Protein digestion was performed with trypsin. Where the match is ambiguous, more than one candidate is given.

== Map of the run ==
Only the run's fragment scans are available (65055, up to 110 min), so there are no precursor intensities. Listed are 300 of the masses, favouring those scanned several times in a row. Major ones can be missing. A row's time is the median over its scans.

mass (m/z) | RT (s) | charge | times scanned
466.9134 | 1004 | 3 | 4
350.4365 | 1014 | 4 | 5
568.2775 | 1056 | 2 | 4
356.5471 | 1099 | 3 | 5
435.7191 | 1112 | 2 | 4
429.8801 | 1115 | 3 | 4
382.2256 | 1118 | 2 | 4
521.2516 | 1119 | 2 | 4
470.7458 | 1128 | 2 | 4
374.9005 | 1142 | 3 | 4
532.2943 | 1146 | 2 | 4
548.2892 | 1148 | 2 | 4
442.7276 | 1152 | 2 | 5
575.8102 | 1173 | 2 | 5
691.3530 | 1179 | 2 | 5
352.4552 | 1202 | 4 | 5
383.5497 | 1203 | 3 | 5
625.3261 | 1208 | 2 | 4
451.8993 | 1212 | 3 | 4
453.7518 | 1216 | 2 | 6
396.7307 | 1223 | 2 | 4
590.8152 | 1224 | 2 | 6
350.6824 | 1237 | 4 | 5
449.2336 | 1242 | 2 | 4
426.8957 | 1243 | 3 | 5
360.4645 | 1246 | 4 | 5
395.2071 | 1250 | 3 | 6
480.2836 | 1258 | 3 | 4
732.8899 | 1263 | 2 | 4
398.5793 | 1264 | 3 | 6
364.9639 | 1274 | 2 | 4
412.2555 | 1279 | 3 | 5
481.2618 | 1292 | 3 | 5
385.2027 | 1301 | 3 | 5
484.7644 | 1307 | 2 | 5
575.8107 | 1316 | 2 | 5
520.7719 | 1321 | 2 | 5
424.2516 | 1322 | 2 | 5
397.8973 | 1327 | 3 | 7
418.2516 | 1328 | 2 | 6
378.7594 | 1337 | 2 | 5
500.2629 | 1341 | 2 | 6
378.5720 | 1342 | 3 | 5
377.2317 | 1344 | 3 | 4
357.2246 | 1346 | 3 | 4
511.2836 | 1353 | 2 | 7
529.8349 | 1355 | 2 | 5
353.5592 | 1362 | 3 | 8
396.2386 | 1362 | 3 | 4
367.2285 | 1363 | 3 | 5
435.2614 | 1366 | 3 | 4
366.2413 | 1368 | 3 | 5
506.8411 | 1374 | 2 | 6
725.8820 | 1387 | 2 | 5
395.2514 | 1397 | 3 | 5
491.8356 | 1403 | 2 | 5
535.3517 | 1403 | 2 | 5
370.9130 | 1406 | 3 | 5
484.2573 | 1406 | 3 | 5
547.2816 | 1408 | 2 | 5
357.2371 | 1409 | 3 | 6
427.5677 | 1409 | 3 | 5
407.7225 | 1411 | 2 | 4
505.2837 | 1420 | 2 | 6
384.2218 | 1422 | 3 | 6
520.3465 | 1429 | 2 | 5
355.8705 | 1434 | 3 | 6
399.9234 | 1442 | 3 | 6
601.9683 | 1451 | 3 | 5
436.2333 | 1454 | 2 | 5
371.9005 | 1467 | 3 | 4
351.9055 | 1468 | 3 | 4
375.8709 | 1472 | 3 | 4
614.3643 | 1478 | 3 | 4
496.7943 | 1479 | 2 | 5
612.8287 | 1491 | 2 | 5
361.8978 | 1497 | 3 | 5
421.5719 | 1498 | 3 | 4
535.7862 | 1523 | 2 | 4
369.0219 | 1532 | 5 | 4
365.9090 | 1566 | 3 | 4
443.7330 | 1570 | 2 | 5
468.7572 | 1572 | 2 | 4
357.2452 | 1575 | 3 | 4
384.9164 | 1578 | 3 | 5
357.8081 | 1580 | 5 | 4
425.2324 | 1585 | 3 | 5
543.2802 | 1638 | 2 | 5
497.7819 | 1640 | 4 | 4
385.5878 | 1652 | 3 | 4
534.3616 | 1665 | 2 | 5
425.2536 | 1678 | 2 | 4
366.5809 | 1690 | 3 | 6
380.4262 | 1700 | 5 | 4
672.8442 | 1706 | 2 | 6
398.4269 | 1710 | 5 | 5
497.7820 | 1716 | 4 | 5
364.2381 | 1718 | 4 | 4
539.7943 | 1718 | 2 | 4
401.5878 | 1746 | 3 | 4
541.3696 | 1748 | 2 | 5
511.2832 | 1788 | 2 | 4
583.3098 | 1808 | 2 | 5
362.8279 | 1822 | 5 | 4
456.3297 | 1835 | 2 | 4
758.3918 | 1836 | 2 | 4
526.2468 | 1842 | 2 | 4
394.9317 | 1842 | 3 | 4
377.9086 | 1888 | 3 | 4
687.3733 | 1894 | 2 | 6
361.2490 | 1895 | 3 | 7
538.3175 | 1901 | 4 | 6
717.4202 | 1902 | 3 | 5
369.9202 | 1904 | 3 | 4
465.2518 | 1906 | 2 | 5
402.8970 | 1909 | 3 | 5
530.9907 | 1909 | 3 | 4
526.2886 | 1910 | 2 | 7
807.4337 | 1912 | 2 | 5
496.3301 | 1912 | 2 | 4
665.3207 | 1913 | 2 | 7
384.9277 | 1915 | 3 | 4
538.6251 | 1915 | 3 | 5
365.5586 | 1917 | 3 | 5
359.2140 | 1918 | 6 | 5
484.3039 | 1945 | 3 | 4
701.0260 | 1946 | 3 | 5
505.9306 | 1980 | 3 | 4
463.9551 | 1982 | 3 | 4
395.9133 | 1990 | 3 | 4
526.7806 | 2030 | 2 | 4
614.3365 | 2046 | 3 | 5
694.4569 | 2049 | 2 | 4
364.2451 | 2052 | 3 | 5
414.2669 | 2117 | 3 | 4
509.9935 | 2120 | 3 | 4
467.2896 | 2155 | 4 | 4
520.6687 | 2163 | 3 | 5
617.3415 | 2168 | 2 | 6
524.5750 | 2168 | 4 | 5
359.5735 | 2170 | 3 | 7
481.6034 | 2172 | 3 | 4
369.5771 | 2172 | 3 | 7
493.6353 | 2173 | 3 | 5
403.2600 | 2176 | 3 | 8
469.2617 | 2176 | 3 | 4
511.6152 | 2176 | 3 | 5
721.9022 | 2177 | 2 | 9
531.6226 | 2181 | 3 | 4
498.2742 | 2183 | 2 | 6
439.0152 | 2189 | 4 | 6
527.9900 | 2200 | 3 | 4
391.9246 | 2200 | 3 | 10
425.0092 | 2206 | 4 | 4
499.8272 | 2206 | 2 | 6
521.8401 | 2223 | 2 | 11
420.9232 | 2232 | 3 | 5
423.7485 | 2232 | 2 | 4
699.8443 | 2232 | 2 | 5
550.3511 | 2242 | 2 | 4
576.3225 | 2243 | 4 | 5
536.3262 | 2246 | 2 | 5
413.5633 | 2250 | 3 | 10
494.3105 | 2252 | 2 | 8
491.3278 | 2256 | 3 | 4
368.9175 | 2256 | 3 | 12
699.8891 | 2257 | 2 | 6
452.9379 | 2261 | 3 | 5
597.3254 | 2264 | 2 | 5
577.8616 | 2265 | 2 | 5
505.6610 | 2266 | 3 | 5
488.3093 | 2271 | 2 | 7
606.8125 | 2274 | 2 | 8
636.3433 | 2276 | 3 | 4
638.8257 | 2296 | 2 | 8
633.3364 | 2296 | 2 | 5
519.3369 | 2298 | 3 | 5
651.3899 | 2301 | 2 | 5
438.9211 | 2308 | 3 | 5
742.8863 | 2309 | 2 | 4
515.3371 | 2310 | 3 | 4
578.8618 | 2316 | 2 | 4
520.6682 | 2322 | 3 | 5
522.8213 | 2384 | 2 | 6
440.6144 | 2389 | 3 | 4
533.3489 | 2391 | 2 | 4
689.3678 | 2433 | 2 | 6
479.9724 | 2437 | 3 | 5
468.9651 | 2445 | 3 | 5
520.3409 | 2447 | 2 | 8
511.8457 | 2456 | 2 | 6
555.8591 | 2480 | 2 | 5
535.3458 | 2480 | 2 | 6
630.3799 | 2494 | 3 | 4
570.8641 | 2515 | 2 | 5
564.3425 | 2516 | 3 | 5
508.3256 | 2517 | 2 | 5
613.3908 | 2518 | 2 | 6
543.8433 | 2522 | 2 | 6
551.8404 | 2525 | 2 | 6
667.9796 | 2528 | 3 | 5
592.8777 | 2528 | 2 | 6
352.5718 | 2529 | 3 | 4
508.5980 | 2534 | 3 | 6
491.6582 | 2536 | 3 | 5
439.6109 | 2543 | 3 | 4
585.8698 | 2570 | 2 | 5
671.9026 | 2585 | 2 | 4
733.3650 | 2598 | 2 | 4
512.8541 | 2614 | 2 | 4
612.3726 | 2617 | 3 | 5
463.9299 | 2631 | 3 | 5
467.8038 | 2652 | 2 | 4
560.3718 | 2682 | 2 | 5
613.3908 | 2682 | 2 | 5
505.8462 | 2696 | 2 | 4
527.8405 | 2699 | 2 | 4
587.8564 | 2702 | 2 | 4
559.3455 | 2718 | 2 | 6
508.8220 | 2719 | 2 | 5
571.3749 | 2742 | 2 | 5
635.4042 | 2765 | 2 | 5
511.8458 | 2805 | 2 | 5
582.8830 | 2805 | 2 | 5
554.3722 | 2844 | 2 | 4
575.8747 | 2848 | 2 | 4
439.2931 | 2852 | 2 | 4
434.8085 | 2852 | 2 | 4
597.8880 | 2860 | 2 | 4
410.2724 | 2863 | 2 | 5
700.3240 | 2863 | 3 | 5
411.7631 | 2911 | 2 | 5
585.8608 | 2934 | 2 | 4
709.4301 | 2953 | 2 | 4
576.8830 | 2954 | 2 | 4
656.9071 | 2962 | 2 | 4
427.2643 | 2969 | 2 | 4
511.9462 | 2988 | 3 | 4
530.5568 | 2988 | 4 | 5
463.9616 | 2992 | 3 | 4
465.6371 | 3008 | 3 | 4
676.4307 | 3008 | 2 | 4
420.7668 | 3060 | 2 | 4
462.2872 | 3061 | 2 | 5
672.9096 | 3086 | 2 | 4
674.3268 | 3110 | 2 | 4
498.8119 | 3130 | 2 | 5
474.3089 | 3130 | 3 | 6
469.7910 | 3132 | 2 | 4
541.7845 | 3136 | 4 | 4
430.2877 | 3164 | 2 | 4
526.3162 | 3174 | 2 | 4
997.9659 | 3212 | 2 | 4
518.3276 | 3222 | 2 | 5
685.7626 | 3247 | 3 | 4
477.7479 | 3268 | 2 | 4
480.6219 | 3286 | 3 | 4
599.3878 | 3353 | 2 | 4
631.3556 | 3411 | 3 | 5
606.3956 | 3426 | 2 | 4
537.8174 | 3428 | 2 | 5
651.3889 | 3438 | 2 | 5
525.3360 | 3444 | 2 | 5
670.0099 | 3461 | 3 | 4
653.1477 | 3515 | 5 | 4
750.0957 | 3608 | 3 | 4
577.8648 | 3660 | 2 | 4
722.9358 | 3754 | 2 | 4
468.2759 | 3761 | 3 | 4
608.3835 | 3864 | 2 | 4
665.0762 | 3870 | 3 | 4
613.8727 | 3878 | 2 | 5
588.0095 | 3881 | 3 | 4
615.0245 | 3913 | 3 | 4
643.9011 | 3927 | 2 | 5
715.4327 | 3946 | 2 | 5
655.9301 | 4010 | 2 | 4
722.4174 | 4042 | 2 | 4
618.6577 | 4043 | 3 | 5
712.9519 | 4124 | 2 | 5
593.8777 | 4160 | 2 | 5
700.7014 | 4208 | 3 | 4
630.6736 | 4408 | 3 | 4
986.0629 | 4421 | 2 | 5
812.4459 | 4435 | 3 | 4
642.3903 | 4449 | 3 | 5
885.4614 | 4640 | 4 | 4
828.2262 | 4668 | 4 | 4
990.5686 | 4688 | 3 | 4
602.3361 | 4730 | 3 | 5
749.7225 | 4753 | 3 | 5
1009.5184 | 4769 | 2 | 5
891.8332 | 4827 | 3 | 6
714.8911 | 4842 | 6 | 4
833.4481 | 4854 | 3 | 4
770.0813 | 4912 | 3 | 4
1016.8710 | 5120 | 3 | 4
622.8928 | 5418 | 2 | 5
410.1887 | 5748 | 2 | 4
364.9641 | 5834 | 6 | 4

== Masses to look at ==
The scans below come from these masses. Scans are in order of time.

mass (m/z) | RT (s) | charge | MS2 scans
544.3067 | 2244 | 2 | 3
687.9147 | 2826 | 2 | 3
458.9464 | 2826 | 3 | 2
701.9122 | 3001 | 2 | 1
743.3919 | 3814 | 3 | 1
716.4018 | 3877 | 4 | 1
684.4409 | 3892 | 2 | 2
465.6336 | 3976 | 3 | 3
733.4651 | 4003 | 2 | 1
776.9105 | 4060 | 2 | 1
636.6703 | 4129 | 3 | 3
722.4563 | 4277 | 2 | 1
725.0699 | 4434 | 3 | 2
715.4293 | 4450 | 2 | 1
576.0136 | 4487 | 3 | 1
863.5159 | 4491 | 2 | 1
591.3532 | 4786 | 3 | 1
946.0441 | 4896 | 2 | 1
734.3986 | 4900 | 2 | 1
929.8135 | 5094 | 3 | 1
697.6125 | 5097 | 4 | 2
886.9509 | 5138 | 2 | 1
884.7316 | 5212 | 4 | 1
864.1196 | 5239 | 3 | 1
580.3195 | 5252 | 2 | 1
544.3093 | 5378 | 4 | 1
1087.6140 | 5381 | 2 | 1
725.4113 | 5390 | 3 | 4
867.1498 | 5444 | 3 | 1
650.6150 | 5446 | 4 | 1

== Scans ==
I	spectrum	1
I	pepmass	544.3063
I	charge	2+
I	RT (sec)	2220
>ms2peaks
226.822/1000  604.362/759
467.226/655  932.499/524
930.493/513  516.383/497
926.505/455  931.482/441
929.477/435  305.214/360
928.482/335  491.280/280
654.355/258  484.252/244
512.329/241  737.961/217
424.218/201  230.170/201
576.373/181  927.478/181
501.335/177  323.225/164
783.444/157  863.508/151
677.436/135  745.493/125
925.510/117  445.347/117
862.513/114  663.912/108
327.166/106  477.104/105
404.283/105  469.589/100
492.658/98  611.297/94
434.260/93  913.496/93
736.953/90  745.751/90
Possible identities: {"[TMTpro]-EGLPPDR": "30%", "something unlisted": "70%"}
Ion assignments:
b3: 604.362
y4-NH3: 467.226
intact tag: 305.214
b2: 491.280
y6: 654.355
y4: 484.252
a3: 576.373
b1: 434.260
b6: 913.496

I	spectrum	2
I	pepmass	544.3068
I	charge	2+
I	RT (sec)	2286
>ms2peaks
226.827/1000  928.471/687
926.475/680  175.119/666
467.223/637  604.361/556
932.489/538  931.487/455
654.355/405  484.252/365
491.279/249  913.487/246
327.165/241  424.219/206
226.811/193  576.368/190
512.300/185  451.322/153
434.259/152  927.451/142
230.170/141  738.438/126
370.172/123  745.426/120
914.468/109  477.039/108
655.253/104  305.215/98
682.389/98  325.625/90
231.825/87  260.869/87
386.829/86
Possible identities: unassigned

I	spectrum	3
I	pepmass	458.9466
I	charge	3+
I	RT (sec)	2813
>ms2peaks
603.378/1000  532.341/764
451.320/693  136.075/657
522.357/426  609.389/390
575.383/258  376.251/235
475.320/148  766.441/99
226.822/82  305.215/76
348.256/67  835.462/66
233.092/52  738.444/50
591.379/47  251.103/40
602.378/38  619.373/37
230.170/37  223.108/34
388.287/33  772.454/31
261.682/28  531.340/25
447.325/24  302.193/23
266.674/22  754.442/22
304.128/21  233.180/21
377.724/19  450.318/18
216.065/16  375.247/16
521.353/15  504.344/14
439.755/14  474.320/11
Possible identities: {"[TMTpro]-AVGAYSAK[TMTpro]": "99%"}
Ion assignments:
b4: 603.378
b3: 532.341
y1: 451.320
immonium Y: 136.075
y2: 522.357
y3: 609.389
a4: 575.383
b1: 376.251
b2: 475.320
b5: 766.441
intact tag: 305.215
a1: 348.256
b6-H2O: 835.462
internal-YS-H2O: 233.092
a5: 738.444
y3-H2O: 591.379
internal-YS: 251.103
internal-YS-CO: 223.108
y4: 772.454
y2^2+: 261.682
a2: 447.325
y4-H2O: 754.442
y4-H2O^2+: 377.724
a3: 504.344

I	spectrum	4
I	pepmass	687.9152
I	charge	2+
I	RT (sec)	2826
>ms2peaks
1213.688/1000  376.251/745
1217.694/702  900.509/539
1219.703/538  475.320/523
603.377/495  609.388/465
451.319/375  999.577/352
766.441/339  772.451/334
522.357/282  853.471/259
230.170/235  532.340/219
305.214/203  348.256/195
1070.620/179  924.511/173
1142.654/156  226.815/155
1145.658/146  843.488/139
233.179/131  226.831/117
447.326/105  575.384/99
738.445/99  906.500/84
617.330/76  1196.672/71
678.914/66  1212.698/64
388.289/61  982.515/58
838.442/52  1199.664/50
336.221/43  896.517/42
Same neutral mass as scan 3, at another charge and at about the same time. Recurring here: scan 3's b2, b3, b4, b5, y1, y2, y3 and y4.
Possible identities: {"[TMTpro]-AVGAYSAK[TMTpro]": "99%"}
Ion assignments:
b1: 376.251
y6: 900.509
b2: 475.320
b4: 603.377
y3: 609.388
y1: 451.319
y7: 999.577
b5: 766.441
y4: 772.451
y2: 522.357
b6: 853.471
b3: 532.340
intact tag: 305.214
a1: 348.256
b7: 924.511
y5: 843.488
a2: 447.326
a4: 575.384
a5: 738.445
b7-H2O: 906.500
parent-H2O^2+: 678.914
a7: 896.517

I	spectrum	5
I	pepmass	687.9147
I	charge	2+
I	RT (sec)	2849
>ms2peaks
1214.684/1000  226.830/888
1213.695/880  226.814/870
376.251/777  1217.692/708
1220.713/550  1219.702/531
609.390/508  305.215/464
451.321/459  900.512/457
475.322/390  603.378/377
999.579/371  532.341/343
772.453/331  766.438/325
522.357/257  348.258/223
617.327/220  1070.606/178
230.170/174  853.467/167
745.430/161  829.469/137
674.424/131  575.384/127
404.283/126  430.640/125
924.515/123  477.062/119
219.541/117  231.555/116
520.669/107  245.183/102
The same precursor as scan 4 and at about the same time. Recurring here: that scan's b6, b7, y1, y2, y3, y4, y6 and y7.
Possible identities: {"[TMTpro]-AVGAYSAK[TMTpro]": "99%"}
Ion assignments:
b1: 376.251
y3: 609.390
intact tag: 305.215
y1: 451.321
y6: 900.512
b2: 475.322
b4: 603.378
y7: 999.579
b3: 532.341
y4: 772.453
b5: 766.438
y2: 522.357
a1: 348.258
b6: 853.467
a4: 575.384
b7: 924.515

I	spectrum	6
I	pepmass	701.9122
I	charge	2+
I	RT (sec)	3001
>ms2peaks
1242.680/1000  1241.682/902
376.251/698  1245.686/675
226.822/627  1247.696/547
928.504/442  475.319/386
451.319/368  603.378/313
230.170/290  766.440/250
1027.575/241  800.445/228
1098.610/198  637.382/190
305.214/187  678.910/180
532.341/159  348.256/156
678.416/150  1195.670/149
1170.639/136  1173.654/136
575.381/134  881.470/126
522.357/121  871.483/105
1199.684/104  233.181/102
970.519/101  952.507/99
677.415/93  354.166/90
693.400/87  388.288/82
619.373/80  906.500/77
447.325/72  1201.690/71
Relative to scan 3, this peptide measures about 27.99 Da heavier. Shared peaks include that scan's b1, b2, b3, b4, b5, y1 and y2. Moved by the same mass: that scan's y3 to 637.382, y4 to 800.445.
Possible identities: {"[TMTpro]-AVGAYS[Formyl]AK[TMTpro]": "90%"}
Ion assignments:
b1: 376.251
y6: 928.504
b2: 475.319
y1: 451.319
b4: 603.378
b5: 766.440
y7: 1027.575
y4: 800.445
y3: 637.382
intact tag: 305.214
b3: 532.341
a1: 348.256
a4: 575.381
b6: 881.470
y2: 522.357
y5: 871.483
b7: 952.507
parent-NH3^2+: 693.400
y3-H2O: 619.373
a2: 447.325

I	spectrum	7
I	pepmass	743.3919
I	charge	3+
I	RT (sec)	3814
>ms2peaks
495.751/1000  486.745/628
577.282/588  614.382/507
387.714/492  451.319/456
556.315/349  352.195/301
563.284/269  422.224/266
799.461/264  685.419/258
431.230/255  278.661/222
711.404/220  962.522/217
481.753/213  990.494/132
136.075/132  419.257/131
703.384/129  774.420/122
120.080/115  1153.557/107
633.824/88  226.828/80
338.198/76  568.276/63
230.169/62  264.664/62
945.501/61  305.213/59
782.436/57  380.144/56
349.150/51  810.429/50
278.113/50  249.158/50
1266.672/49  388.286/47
Possible identities: {"[TMTpro]-NHFASEYIYNAYK[TMTpro]": "99%"}
Ion assignments:
b6^2+: 495.751
b6-H2O^2+: 486.745
b7^2+: 577.282
y2: 614.382
b4^2+: 387.714
y1: 451.319
b2: 556.315
b3^2+: 352.195
b5-H2O^2+: 422.224
y4: 799.461
y3: 685.419
b5^2+: 431.230
b2^2+: 278.661
y5: 962.522
b6: 990.494
immonium Y: 136.075
b1: 419.257
b3: 703.384
b4: 774.420
immonium F: 120.080
b7: 1153.557
b8^2+: 633.824
b7-H2O^2+: 568.276
y5-NH3: 945.501
intact tag: 305.213
y4-NH3: 782.436
internal-SEY: 380.144
internal-YNA: 349.150
internal-YN: 278.113

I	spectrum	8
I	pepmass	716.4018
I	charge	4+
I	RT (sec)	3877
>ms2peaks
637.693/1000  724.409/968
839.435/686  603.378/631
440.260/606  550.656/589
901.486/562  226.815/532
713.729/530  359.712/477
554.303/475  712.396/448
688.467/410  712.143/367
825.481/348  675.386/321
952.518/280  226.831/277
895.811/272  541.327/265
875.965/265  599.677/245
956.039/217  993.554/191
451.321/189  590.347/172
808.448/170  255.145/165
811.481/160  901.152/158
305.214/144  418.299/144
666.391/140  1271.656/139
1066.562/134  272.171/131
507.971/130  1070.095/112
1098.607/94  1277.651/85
Possible identities: {"[TMTpro]-RAADNK[TMTpro]SLGQFNLDGINPAPR": "99%"}
Ion assignments:
b12^3+: 637.693
y7: 724.409
y8: 839.435
y4: 440.260
b10^3+: 550.656
b14^3+: 713.729
b4^2+: 359.712
y5: 554.303
parent-NH3^4+ 13C: 712.396
parent-NH3^4+: 712.143
b10^2+: 825.481
b13^3+: 675.386
y9: 952.518
b11^3+: 599.677
b12^2+: 956.039
b17^3+: 808.448
y2-NH3: 255.145
intact tag: 305.214
y10: 1066.562
y2: 272.171
b9^3+: 507.971
b14^2+: 1070.095
b15^2+: 1098.607

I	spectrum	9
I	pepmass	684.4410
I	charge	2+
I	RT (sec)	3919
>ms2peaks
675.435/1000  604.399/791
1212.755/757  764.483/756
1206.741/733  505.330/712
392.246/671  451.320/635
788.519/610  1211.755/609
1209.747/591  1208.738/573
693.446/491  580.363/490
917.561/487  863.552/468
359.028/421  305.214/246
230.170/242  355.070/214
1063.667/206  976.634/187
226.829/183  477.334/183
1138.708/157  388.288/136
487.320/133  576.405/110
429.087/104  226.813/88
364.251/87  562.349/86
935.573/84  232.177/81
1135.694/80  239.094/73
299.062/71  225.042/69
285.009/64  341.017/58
Possible identities: {"[TMTpro]-SIVALEK[TMTpro]": "99%"}
Ion assignments:
b4: 675.435
b3: 604.399
y4: 764.483
b2: 505.330
b1: 392.246
y1: 451.320
b5: 788.519
y3: 693.446
y2: 580.363
b6: 917.561
y5: 863.552
intact tag: 305.214
y6: 976.634
a2: 477.334
b2-H2O: 487.320
a3: 576.405
a1: 364.251
y2-H2O: 562.349

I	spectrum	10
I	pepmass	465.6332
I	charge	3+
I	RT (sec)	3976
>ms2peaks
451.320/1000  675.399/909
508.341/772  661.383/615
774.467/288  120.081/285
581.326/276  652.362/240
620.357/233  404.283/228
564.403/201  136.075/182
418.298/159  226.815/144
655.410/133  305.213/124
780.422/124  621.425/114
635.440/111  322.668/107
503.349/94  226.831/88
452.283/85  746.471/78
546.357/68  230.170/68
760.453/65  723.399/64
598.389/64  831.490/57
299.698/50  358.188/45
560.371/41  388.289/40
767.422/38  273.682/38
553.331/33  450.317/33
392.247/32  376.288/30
Possible identities: {"[TMTpro]-LQDVALK[TMTpro]": "95%"}
Ion assignments:
y1: 451.320
b3: 661.383
y2: 564.403
b1: 418.298
intact tag: 305.213
y3: 635.440
b2: 546.357
b4: 760.453
b5: 831.490

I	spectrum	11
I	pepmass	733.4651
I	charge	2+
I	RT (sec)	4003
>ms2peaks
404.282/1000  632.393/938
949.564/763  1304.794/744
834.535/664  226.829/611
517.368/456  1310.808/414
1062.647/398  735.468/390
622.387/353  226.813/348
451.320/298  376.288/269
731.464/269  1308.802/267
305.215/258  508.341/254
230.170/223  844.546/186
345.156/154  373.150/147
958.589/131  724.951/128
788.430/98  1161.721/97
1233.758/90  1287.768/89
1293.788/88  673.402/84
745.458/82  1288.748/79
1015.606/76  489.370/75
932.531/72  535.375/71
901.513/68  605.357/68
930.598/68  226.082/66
Possible identities: {"[TMTpro]-VLDLVNGK[TMTpro]": "65%", "[TMTpro]-VLLDVNGK[TMTpro]": "10%", "something unlisted": "25%"}
Ion assignments (best match):
b1: 404.282
b3: 632.393
y6: 949.564
y5: 834.535
b2: 517.368
y7: 1062.647
y3: 622.387
y1: 451.320
a1: 376.288
intact tag: 305.215
y2: 508.341
b5: 844.546
b6: 958.589
parent-NH3^2+: 724.951
b7: 1015.606
a2: 489.370
y6-NH3: 932.531
y3-NH3: 605.357
a6: 930.598

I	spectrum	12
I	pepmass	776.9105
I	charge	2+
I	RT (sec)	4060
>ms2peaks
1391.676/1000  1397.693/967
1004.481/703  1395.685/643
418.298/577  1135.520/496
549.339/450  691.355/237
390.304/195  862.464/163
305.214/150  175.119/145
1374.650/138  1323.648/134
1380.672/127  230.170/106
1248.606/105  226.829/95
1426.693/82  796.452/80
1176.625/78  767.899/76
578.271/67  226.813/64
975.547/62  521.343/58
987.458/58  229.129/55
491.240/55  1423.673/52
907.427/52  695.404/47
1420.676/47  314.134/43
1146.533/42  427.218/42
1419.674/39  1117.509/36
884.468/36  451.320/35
Possible identities: {"[TMTpro]-LMPSELSGGMAR": "99%"}
Ion assignments:
y10: 1004.481
b1: 418.298
y11: 1135.520
b2: 549.339
y7: 691.355
a1: 390.304
b5: 862.464
intact tag: 305.214
y1: 175.119
b9: 1176.625
parent-H2O^2+: 767.899
y6: 578.271
b6: 975.547
a2: 521.343
y10-NH3: 987.458
y2-NH3: 229.129
y5: 491.240
y9: 907.427
internal-PSE: 314.134
internal-PSEL: 427.218
y11-H2O: 1117.509

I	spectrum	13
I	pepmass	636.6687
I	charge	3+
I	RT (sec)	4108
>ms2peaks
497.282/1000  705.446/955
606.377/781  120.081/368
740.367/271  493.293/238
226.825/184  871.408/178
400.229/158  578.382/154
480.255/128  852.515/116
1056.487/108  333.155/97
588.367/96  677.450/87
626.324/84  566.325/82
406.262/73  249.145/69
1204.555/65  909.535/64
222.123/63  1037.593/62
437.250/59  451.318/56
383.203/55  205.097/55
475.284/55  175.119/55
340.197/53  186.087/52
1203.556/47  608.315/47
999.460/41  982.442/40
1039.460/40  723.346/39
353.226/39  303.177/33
Possible identities: {"[TMTpro]-TSLVFGQMNEPPGAR": "99%"}
Ion assignments:
y5: 497.282
b4: 705.446
b3: 606.377
immonium F: 120.081
y7: 740.367
b2: 493.293
y8: 871.408
y4: 400.229
a3: 578.382
y5-NH3: 480.255
b5: 852.515
y10: 1056.487
internal-FGQ: 333.155
b3-H2O: 588.367
a4: 677.450
y6: 626.324
b1: 406.262
y5^2+: 249.145
y11 13C: 1204.555
b6: 909.535
b7: 1037.593
y4-NH3: 383.203
internal-FG: 205.097
b2-H2O: 475.284
y1: 175.119
internal-GQ: 186.087
y11: 1203.556
y6-H2O: 608.315
y9: 999.460
y9-NH3: 982.442
y10-NH3: 1039.460
y7-NH3: 723.346
y3: 303.177

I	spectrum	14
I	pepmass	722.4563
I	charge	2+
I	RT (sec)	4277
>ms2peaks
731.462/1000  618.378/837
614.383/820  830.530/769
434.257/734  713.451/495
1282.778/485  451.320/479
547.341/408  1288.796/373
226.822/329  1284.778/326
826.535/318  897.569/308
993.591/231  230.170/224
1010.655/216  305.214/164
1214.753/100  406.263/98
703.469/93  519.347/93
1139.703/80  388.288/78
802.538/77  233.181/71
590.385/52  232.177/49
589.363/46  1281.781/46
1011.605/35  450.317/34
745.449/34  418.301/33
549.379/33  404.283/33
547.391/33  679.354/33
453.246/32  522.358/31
Possible identities: {"[TMTpro]-EIALVYK[TMTpro]": "99%"}
Ion assignments:
b4: 731.462
b3: 618.378
y2: 614.383
b5: 830.530
b1: 434.257
y3: 713.451
y1: 451.320
b2: 547.341
y4: 826.535
y5: 897.569
b6: 993.591
y6: 1010.655
intact tag: 305.214
a1: 406.263
a4: 703.469
a2: 519.347
a5: 802.538
a3: 590.385

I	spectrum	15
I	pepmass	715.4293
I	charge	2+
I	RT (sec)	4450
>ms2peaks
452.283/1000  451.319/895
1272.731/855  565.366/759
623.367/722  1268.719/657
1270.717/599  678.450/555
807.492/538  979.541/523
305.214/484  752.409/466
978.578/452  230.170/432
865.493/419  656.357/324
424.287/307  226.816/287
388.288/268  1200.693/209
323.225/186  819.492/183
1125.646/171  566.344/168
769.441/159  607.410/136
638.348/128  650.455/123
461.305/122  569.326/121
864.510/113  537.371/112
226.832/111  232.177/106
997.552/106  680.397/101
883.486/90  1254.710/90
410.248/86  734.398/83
Possible identities: {"[TMTpro]-FLLEGDK[TMTpro]": "99%"}
Ion assignments:
b1: 452.283
y1: 451.319
b2: 565.366
y3: 623.367
b3: 678.450
b4: 807.492
b6: 979.541
intact tag: 305.214
y4: 752.409
y6: 978.578
y5: 865.493
a1: 424.287
y2: 566.344
a3: 650.455
b5: 864.510
a2: 537.371
y4-H2O: 734.398

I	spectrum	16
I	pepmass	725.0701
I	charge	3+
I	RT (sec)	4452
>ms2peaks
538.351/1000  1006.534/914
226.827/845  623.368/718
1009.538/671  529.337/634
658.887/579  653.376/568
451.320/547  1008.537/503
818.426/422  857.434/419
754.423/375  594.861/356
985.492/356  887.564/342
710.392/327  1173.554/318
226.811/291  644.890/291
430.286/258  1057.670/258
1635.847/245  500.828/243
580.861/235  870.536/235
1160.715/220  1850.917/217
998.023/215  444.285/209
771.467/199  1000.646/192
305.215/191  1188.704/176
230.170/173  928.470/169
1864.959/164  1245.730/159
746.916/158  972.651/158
Possible identities: {"[TMTpro]-LRDVVIGMGACTDSK[TMTpro]": "99%"}
Ion assignments:
y2: 538.351
b9^2+: 623.368
b7^2+: 529.337
b10^2+: 658.887
y3: 653.376
y1: 451.320
b13^2+: 818.426
y5: 857.434
y4: 754.423
b8^2+: 594.861
y7: 985.492
b5: 887.564
b11^2+: 710.392
y9: 1173.554
b7: 1057.670
b13: 1635.847
b6^2+: 500.828
b5-NH3: 870.536
a8: 1160.715
b5^2+: 444.285
b4-NH3: 771.467
b6: 1000.646
intact tag: 305.215
b8: 1188.704
y6: 928.470
b9: 1245.730
a6: 972.651

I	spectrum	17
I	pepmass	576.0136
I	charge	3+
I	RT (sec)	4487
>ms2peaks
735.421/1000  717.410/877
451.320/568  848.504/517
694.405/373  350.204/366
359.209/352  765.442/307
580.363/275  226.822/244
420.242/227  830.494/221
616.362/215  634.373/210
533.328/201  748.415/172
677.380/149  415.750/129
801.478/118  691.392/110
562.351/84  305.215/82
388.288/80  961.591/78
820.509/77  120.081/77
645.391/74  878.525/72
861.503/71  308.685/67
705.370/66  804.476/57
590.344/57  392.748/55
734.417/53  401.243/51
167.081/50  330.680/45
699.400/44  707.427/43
Possible identities: {"[TMTpro]-DITTILANEK[TMTpro]": "99%"}
Ion assignments:
b4: 735.421
b4-H2O: 717.410
y1: 451.320
b5: 848.504
y3: 694.405
y4: 765.442
y2: 580.363
b1: 420.242
b5-H2O: 830.494
b3-H2O: 616.362
b3: 634.373
b2: 533.328
y4-NH3: 748.415
y3-NH3: 677.380
y2-H2O: 562.351
intact tag: 305.215
b6: 961.591
a5: 820.509
y9-NH3^2+: 645.391
y5: 878.525
y5-NH3: 861.503
a4: 707.427

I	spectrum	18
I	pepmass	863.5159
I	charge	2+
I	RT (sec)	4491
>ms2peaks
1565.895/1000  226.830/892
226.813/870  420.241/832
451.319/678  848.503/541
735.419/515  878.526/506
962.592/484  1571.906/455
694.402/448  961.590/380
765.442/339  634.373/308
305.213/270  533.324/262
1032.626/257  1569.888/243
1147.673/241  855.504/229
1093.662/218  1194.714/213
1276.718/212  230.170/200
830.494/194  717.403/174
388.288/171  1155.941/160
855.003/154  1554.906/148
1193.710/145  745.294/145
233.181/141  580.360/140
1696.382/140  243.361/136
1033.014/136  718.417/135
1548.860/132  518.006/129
The same neutral mass as scan 17, in a different charge state and at about the same time. The peaks in common include scan 17's b4, b5, b6, y1, y2, y3, y4 and y5.
Possible identities: {"[TMTpro]-DITTILANEK[TMTpro]": "99%"}
Ion assignments:
b1: 420.241
y1: 451.319
b5: 848.503
b4: 735.419
y5: 878.526
y3: 694.402
b6: 961.590
y4: 765.442
b3: 634.373
intact tag: 305.213
b2: 533.324
b7: 1032.626
parent-NH3^2+ 13C: 855.504
y8 13C: 1194.714
b5-H2O: 830.494
b4-H2O: 717.403
parent-NH3^2+: 855.003
y8: 1193.710
y2: 580.360

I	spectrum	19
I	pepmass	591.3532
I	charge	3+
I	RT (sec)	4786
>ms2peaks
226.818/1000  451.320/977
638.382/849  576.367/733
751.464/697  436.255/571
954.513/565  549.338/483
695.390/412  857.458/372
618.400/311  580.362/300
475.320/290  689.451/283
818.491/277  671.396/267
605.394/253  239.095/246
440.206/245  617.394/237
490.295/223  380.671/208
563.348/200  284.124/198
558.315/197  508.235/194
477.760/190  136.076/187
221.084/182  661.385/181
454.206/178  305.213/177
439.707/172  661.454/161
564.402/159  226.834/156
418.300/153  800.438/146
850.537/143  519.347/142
Possible identities: {"[TMTpro]-GIYLVNLDEK[TMTpro]": "98%"}
Ion assignments:
y1: 451.320
b3: 638.382
b4: 751.464
y3: 695.390
y2: 580.362
b2: 475.320
immonium Y: 136.076
intact tag: 305.213
b5: 850.537
Probably co-isolated: [TMTpro]-LTGLEPGELFVHR/3 at m/z 591.34, with b2 519.347, y4 558.315, b3 576.367, y5 671.396, b4 689.451, y6 800.438, b5 818.491, y7 857.458, y8 954.513

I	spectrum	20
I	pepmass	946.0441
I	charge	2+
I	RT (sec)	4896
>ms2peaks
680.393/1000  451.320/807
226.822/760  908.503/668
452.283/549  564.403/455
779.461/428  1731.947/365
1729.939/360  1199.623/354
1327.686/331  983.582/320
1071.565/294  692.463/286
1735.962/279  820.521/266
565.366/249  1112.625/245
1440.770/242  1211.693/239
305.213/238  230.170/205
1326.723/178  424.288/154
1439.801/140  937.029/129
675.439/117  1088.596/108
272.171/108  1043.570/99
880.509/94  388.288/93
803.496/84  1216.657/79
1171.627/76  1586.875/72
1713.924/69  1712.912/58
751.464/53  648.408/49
Possible identities: {"[TMTpro]-FLDVEYQQLK[TMTpro]": "99%"}
Ion assignments:
b3: 680.393
y1: 451.320
b5: 908.503
b1: 452.283
y2: 564.403
b4: 779.461
b7: 1199.623
b8: 1327.686
y5: 983.582
b6: 1071.565
y3: 692.463
y4: 820.521
b2: 565.366
y6: 1112.625
b9: 1440.770
y7: 1211.693
intact tag: 305.213
y8: 1326.723
a1: 424.288
y9: 1439.801
parent-H2O^2+: 937.029
y3-NH3: 675.439
a6: 1043.570
a5: 880.509
y4-NH3: 803.496
a7: 1171.627
a4: 751.464

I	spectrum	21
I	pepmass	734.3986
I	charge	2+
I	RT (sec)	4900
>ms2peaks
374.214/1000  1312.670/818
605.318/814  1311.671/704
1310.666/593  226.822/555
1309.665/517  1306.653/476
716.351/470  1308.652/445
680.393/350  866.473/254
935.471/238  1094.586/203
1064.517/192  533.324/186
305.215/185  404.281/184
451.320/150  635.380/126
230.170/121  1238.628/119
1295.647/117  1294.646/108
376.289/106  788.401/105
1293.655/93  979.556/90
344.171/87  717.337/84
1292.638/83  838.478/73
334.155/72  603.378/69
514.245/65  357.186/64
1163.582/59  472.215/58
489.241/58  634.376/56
Possible identities: {"[TMTpro]-VEFWLDQAR": "99%"}
Ion assignments:
y3: 374.214
b3: 680.393
b4: 866.473
y7: 935.471
b6: 1094.586
y8: 1064.517
b2: 533.324
intact tag: 305.215
b1: 404.281
a1: 376.289
y6: 788.401
b5: 979.556
a4: 838.478
y3-NH3: 357.186
y4-NH3: 472.215
y4: 489.241

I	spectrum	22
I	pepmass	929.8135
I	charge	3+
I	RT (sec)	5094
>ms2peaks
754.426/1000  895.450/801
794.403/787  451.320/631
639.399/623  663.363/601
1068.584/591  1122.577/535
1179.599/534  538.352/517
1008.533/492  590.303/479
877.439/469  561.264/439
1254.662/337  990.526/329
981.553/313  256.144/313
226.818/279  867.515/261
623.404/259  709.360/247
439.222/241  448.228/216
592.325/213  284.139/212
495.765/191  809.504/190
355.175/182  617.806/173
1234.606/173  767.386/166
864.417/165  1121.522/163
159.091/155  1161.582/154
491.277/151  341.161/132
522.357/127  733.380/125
Possible identities: {"[TMTpro]-GETAMTINGPWAWSNIDTSK[TMTpro]": "99%"}
Ion assignments:
y4: 754.426
b6: 895.450
b5: 794.403
y1: 451.320
y3: 639.399
b4: 663.363
y7: 1068.584
b8: 1122.577
b9: 1179.599
y2: 538.352
b7: 1008.533
b6-H2O: 877.439
y8: 1254.662
b7-H2O: 990.526
y6: 981.553
internal-PW-CO: 256.144
y5: 867.515
b3: 592.325
internal-PW: 284.139
internal-PWA: 355.175
immonium W: 159.091
b9-H2O: 1161.582
b2: 491.277
internal-GPW: 341.161

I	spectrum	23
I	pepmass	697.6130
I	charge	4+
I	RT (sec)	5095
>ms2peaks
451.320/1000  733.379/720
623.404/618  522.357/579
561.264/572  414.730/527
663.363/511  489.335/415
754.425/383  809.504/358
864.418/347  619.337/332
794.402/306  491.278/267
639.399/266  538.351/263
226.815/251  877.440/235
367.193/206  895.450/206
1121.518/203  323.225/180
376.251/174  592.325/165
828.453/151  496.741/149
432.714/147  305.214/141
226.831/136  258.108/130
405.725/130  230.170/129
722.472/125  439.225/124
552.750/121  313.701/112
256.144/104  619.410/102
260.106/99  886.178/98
Same neutral mass as scan 22, in a different charge state and at about the same time. The peaks in common include that scan's b3, b4, b5, b6, y1, y2, y3 and y4.
Possible identities: {"[TMTpro]-GETAMTINGPWAWSNIDTSK[TMTpro]": "90%"}
Ion assignments:
y1: 451.320
b4: 663.363
y4: 754.425
b5: 794.402
b2: 491.278
y3: 639.399
y2: 538.351
b6-H2O: 877.440
b6: 895.450
b3: 592.325
intact tag: 305.214

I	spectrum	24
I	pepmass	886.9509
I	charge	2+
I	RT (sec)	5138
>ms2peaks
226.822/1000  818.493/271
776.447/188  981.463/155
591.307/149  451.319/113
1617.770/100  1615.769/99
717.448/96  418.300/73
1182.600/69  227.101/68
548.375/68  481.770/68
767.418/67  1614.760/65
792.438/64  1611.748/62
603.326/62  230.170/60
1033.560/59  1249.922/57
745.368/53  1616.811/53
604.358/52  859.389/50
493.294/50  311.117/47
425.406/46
Possible identities: {"[TMTpro]-TSLADQFDVWMR": "90%"}
Ion assignments:
y7: 981.463
y4: 591.307
b8: 1182.600
b5: 792.438
b2: 493.294

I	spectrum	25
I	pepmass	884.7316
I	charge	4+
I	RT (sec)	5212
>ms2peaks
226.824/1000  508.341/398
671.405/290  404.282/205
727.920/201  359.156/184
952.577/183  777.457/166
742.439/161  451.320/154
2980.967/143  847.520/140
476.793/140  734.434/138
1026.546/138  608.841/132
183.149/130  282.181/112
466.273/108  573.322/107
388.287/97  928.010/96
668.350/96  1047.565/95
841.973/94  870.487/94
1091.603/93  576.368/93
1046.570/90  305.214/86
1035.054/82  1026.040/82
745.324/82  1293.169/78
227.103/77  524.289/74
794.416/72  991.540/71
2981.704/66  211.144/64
Possible identities: {"[TMTpro]-AIIGVMVESHLVEGNQSLESGEPLAYGK[TMTpro]": "90%"}
Ion assignments:
y2: 508.341
y3: 671.405
b11^2+: 727.920
y6: 952.577
b12^2+: 777.457
y4: 742.439
y1: 451.320
y6^2+: 476.793
b17-NH3^2+: 1026.546
internal-PLA: 282.181
b13^2+: 841.973
b14^2+: 870.487
b18^2+: 1091.603
intact tag: 305.214
b17^2+: 1035.054
b17-H2O^2+: 1026.040
b16^2+: 991.540

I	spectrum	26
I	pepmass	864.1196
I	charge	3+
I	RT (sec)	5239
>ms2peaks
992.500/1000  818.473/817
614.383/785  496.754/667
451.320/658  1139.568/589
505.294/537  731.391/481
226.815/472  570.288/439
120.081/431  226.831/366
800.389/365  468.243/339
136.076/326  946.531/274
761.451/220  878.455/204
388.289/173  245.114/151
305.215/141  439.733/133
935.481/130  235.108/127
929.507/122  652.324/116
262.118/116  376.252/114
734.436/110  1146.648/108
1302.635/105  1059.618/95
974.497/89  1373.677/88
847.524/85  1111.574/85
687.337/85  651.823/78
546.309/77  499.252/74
Possible identities: {"[TMTpro]-AEPEFGGFYAASLQGFYK[TMTpro]": "99%"}
Ion assignments:
b7: 992.500
y4: 818.473
y2: 614.383
y1: 451.320
b8: 1139.568
b2: 505.294
b4: 731.391
immonium F: 120.081
immonium Y: 136.076
y5: 946.531
y3: 761.451
b5: 878.455
intact tag: 305.215
b6: 935.481
internal-YA: 235.108
y5-NH3: 929.507
internal-FGG: 262.118
b1: 376.252
y7: 1146.648
b9: 1302.635
y6: 1059.618
b7-H2O: 974.497
b10: 1373.677
a8: 1111.574

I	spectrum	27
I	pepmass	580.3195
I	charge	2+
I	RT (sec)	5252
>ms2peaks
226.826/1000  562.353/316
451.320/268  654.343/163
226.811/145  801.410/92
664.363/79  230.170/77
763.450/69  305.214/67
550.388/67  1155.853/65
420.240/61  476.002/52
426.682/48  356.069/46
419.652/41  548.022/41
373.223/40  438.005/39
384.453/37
Possible identities: no confident match

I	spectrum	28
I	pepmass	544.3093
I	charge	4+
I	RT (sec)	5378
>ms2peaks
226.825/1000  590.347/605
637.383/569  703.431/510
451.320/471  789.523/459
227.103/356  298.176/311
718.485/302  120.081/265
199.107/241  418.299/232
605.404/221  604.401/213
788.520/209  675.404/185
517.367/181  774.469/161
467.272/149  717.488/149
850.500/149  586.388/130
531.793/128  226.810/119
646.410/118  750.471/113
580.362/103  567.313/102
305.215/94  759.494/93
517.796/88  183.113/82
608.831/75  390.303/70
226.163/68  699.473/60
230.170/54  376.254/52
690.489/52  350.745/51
Possible identities: {"[TMTpro]-LGDLFTEATATIGEK[TMTpro]": "99%"}
Ion assignments:
b3: 590.347
y3: 637.383
b4: 703.431
y1: 451.320
immonium F: 120.081
b1: 418.299
b5: 850.500
y4: 750.471
y2: 580.362
intact tag: 305.215
a1: 390.303
y1^2+: 226.163

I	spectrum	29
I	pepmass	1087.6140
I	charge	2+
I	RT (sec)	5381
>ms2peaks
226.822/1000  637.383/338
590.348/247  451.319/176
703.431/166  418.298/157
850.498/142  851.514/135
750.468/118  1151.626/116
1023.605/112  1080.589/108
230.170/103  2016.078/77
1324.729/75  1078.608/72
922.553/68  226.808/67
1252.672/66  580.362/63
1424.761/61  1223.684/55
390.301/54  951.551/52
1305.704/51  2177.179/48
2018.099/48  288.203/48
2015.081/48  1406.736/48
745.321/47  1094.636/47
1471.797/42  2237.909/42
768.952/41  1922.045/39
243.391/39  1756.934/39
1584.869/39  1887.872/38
Same neutral mass as scan 28, at another charge and at about the same time. Recurring here: that scan's b1, b3, b4, b5, y1, y2, y3 and y4.
Possible identities: {"[TMTpro]-LGDLFTEATATIGEK[TMTpro]": "99%"}
Ion assignments:
y3: 637.383
b3: 590.348
y1: 451.319
b4: 703.431
b1: 418.298
b5: 850.498
y5: 851.514
y4: 750.468
b8: 1151.626
y7: 1023.605
b7: 1080.589
y10: 1324.729
parent-H2O^2+: 1078.608
y6: 922.553
b9: 1252.672
y2: 580.362
b11: 1424.761
y9: 1223.684
a1: 390.301
b6: 951.551
b10-H2O: 1305.704
b11-H2O: 1406.736
y8: 1094.636
y11: 1471.797
y14: 1756.934
y12: 1584.869

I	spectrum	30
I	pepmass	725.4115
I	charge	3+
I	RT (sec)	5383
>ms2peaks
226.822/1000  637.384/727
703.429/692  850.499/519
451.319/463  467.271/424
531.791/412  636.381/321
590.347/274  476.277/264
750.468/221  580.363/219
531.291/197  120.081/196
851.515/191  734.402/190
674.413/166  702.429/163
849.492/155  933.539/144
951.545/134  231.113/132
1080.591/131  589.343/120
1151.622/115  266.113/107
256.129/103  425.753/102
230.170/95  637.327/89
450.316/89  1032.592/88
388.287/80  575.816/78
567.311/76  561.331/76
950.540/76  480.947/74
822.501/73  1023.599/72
The same neutral mass as scan 29, at another charge and at about the same time. Recurring here: scan 29's b7, b8, y1, y2, y3, y4, y5 and y7.
Possible identities: {"[TMTpro]-LGDLFTEATATIGEK[TMTpro]": "99%"}
Ion assignments:
y3: 637.384
b4: 703.429
b5: 850.499
y1: 451.319
b3: 590.347
y4: 750.468
y2: 580.363
immonium F: 120.081
y5: 851.515
b6-H2O: 933.539
b6: 951.545
b7: 1080.591
b8: 1151.622
y13^3+: 567.311
a5: 822.501
y7: 1023.599

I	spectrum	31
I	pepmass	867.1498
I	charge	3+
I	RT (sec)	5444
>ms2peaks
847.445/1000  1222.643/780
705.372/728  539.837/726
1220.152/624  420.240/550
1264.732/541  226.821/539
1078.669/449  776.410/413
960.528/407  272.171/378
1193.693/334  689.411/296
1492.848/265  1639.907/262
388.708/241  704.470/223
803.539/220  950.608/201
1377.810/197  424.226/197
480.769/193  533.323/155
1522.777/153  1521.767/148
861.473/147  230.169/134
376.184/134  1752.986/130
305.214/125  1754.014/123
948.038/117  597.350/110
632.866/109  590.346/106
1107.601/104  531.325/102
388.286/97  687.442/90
Possible identities: {"[TMTpro]-DLGDAALFDIADQFVK[TMTpro]PR": "99%"}
Ion assignments:
b6: 847.445
b4: 705.372
y6^2+: 539.837
b1: 420.240
y8: 1264.732
y6: 1078.669
b5: 776.410
b7: 960.528
y2: 272.171
y7: 1193.693
y9^2+: 689.411
y10: 1492.848
y11: 1639.907
y3: 704.470
y4: 803.539
y5: 950.608
y9: 1377.810
b2: 533.323
b12 13C: 1522.777
b12: 1521.767
parent-NH3^3+: 861.473
internal-LFD: 376.184
y12: 1752.986
intact tag: 305.214
y14^2+: 948.038
y7^2+: 597.350
y8^2+: 632.866
b3: 590.346
b8: 1107.601
y6-NH3^2+: 531.325
y3-NH3: 687.442

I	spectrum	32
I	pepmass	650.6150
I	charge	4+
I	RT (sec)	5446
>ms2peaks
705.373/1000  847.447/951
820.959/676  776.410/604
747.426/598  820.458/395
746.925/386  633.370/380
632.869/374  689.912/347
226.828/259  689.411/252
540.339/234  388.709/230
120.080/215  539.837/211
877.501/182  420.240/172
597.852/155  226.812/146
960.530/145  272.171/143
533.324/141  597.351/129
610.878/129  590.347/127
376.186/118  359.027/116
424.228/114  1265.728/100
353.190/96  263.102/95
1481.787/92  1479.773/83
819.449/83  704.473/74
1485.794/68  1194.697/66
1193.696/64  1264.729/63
Same neutral mass as scan 31, in a different charge state and at about the same time. Shared peaks include that scan's y2, y3, y6^2+, y7, y7^2+, y8, y8^2+ and y9^2+.
Possible identities: {"[TMTpro]-DLGDAALFDIADQFVK[TMTpro]PR": "99%"}
Ion assignments:
b4: 705.373
b6: 847.447
y11^2+ 13C: 820.959
b5: 776.410
y10^2+ 13C: 747.426
y11^2+: 820.458
y10^2+: 746.925
y8^2+ 13C: 633.370
y8^2+: 632.869
y9^2+ 13C: 689.912
y9^2+: 689.411
y6^2+ 13C: 540.339
immonium F: 120.080
y6^2+: 539.837
b1: 420.240
y7^2+ 13C: 597.852
b7: 960.530
y2: 272.171
b2: 533.324
y7^2+: 597.351
b3: 590.347
internal-LFD: 376.186
internal-FD: 263.102
a6: 819.449
y3: 704.473
y7 13C: 1194.697
y7: 1193.696
y8: 1264.729

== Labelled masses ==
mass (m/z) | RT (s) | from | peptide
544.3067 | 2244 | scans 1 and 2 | [TMTpro]-EGLPPDR (only a guess)
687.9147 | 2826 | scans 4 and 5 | [TMTpro]-AVGAYSAK[TMTpro]
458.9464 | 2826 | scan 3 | [TMTpro]-AVGAYSAK[TMTpro]
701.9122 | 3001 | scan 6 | [TMTpro]-AVGAYS[Formyl]AK[TMTpro]
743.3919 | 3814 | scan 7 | [TMTpro]-NHFASEYIYNAYK[TMTpro]
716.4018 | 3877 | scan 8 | [TMTpro]-RAADNK[TMTpro]SLGQFNLDGINPAPR
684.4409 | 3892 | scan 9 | [TMTpro]-SIVALEK[TMTpro]
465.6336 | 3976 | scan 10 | [TMTpro]-LQDVALK[TMTpro]
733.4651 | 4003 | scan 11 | [TMTpro]-VLDLVNGK[TMTpro] (uncertain)
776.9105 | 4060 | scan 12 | [TMTpro]-LMPSELSGGMAR
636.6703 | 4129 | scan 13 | [TMTpro]-TSLVFGQMNEPPGAR
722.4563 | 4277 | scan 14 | [TMTpro]-EIALVYK[TMTpro]
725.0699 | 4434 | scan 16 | [TMTpro]-LRDVVIGMGACTDSK[TMTpro]
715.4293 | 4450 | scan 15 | [TMTpro]-FLLEGDK[TMTpro]
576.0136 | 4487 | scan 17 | [TMTpro]-DITTILANEK[TMTpro]
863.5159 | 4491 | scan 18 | [TMTpro]-DITTILANEK[TMTpro]
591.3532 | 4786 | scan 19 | [TMTpro]-GIYLVNLDEK[TMTpro]
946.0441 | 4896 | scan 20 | [TMTpro]-FLDVEYQQLK[TMTpro]
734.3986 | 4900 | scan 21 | [TMTpro]-VEFWLDQAR
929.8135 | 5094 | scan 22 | [TMTpro]-GETAMTINGPWAWSNIDTSK[TMTpro]
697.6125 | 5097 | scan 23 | [TMTpro]-GETAMTINGPWAWSNIDTSK[TMTpro]
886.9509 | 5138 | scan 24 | [TMTpro]-TSLADQFDVWMR
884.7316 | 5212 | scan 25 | [TMTpro]-AIIGVMVESHLVEGNQSLESGEPLAYGK[TMTpro]
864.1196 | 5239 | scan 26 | [TMTpro]-AEPEFGGFYAASLQGFYK[TMTpro]
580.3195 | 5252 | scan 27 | unassigned
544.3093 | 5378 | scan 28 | [TMTpro]-LGDLFTEATATIGEK[TMTpro]
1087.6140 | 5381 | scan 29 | [TMTpro]-LGDLFTEATATIGEK[TMTpro]
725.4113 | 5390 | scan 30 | [TMTpro]-LGDLFTEATATIGEK[TMTpro]
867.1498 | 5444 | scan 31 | [TMTpro]-DLGDAALFDIADQFVK[TMTpro]PR
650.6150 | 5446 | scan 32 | [TMTpro]-DLGDAALFDIADQFVK[TMTpro]PR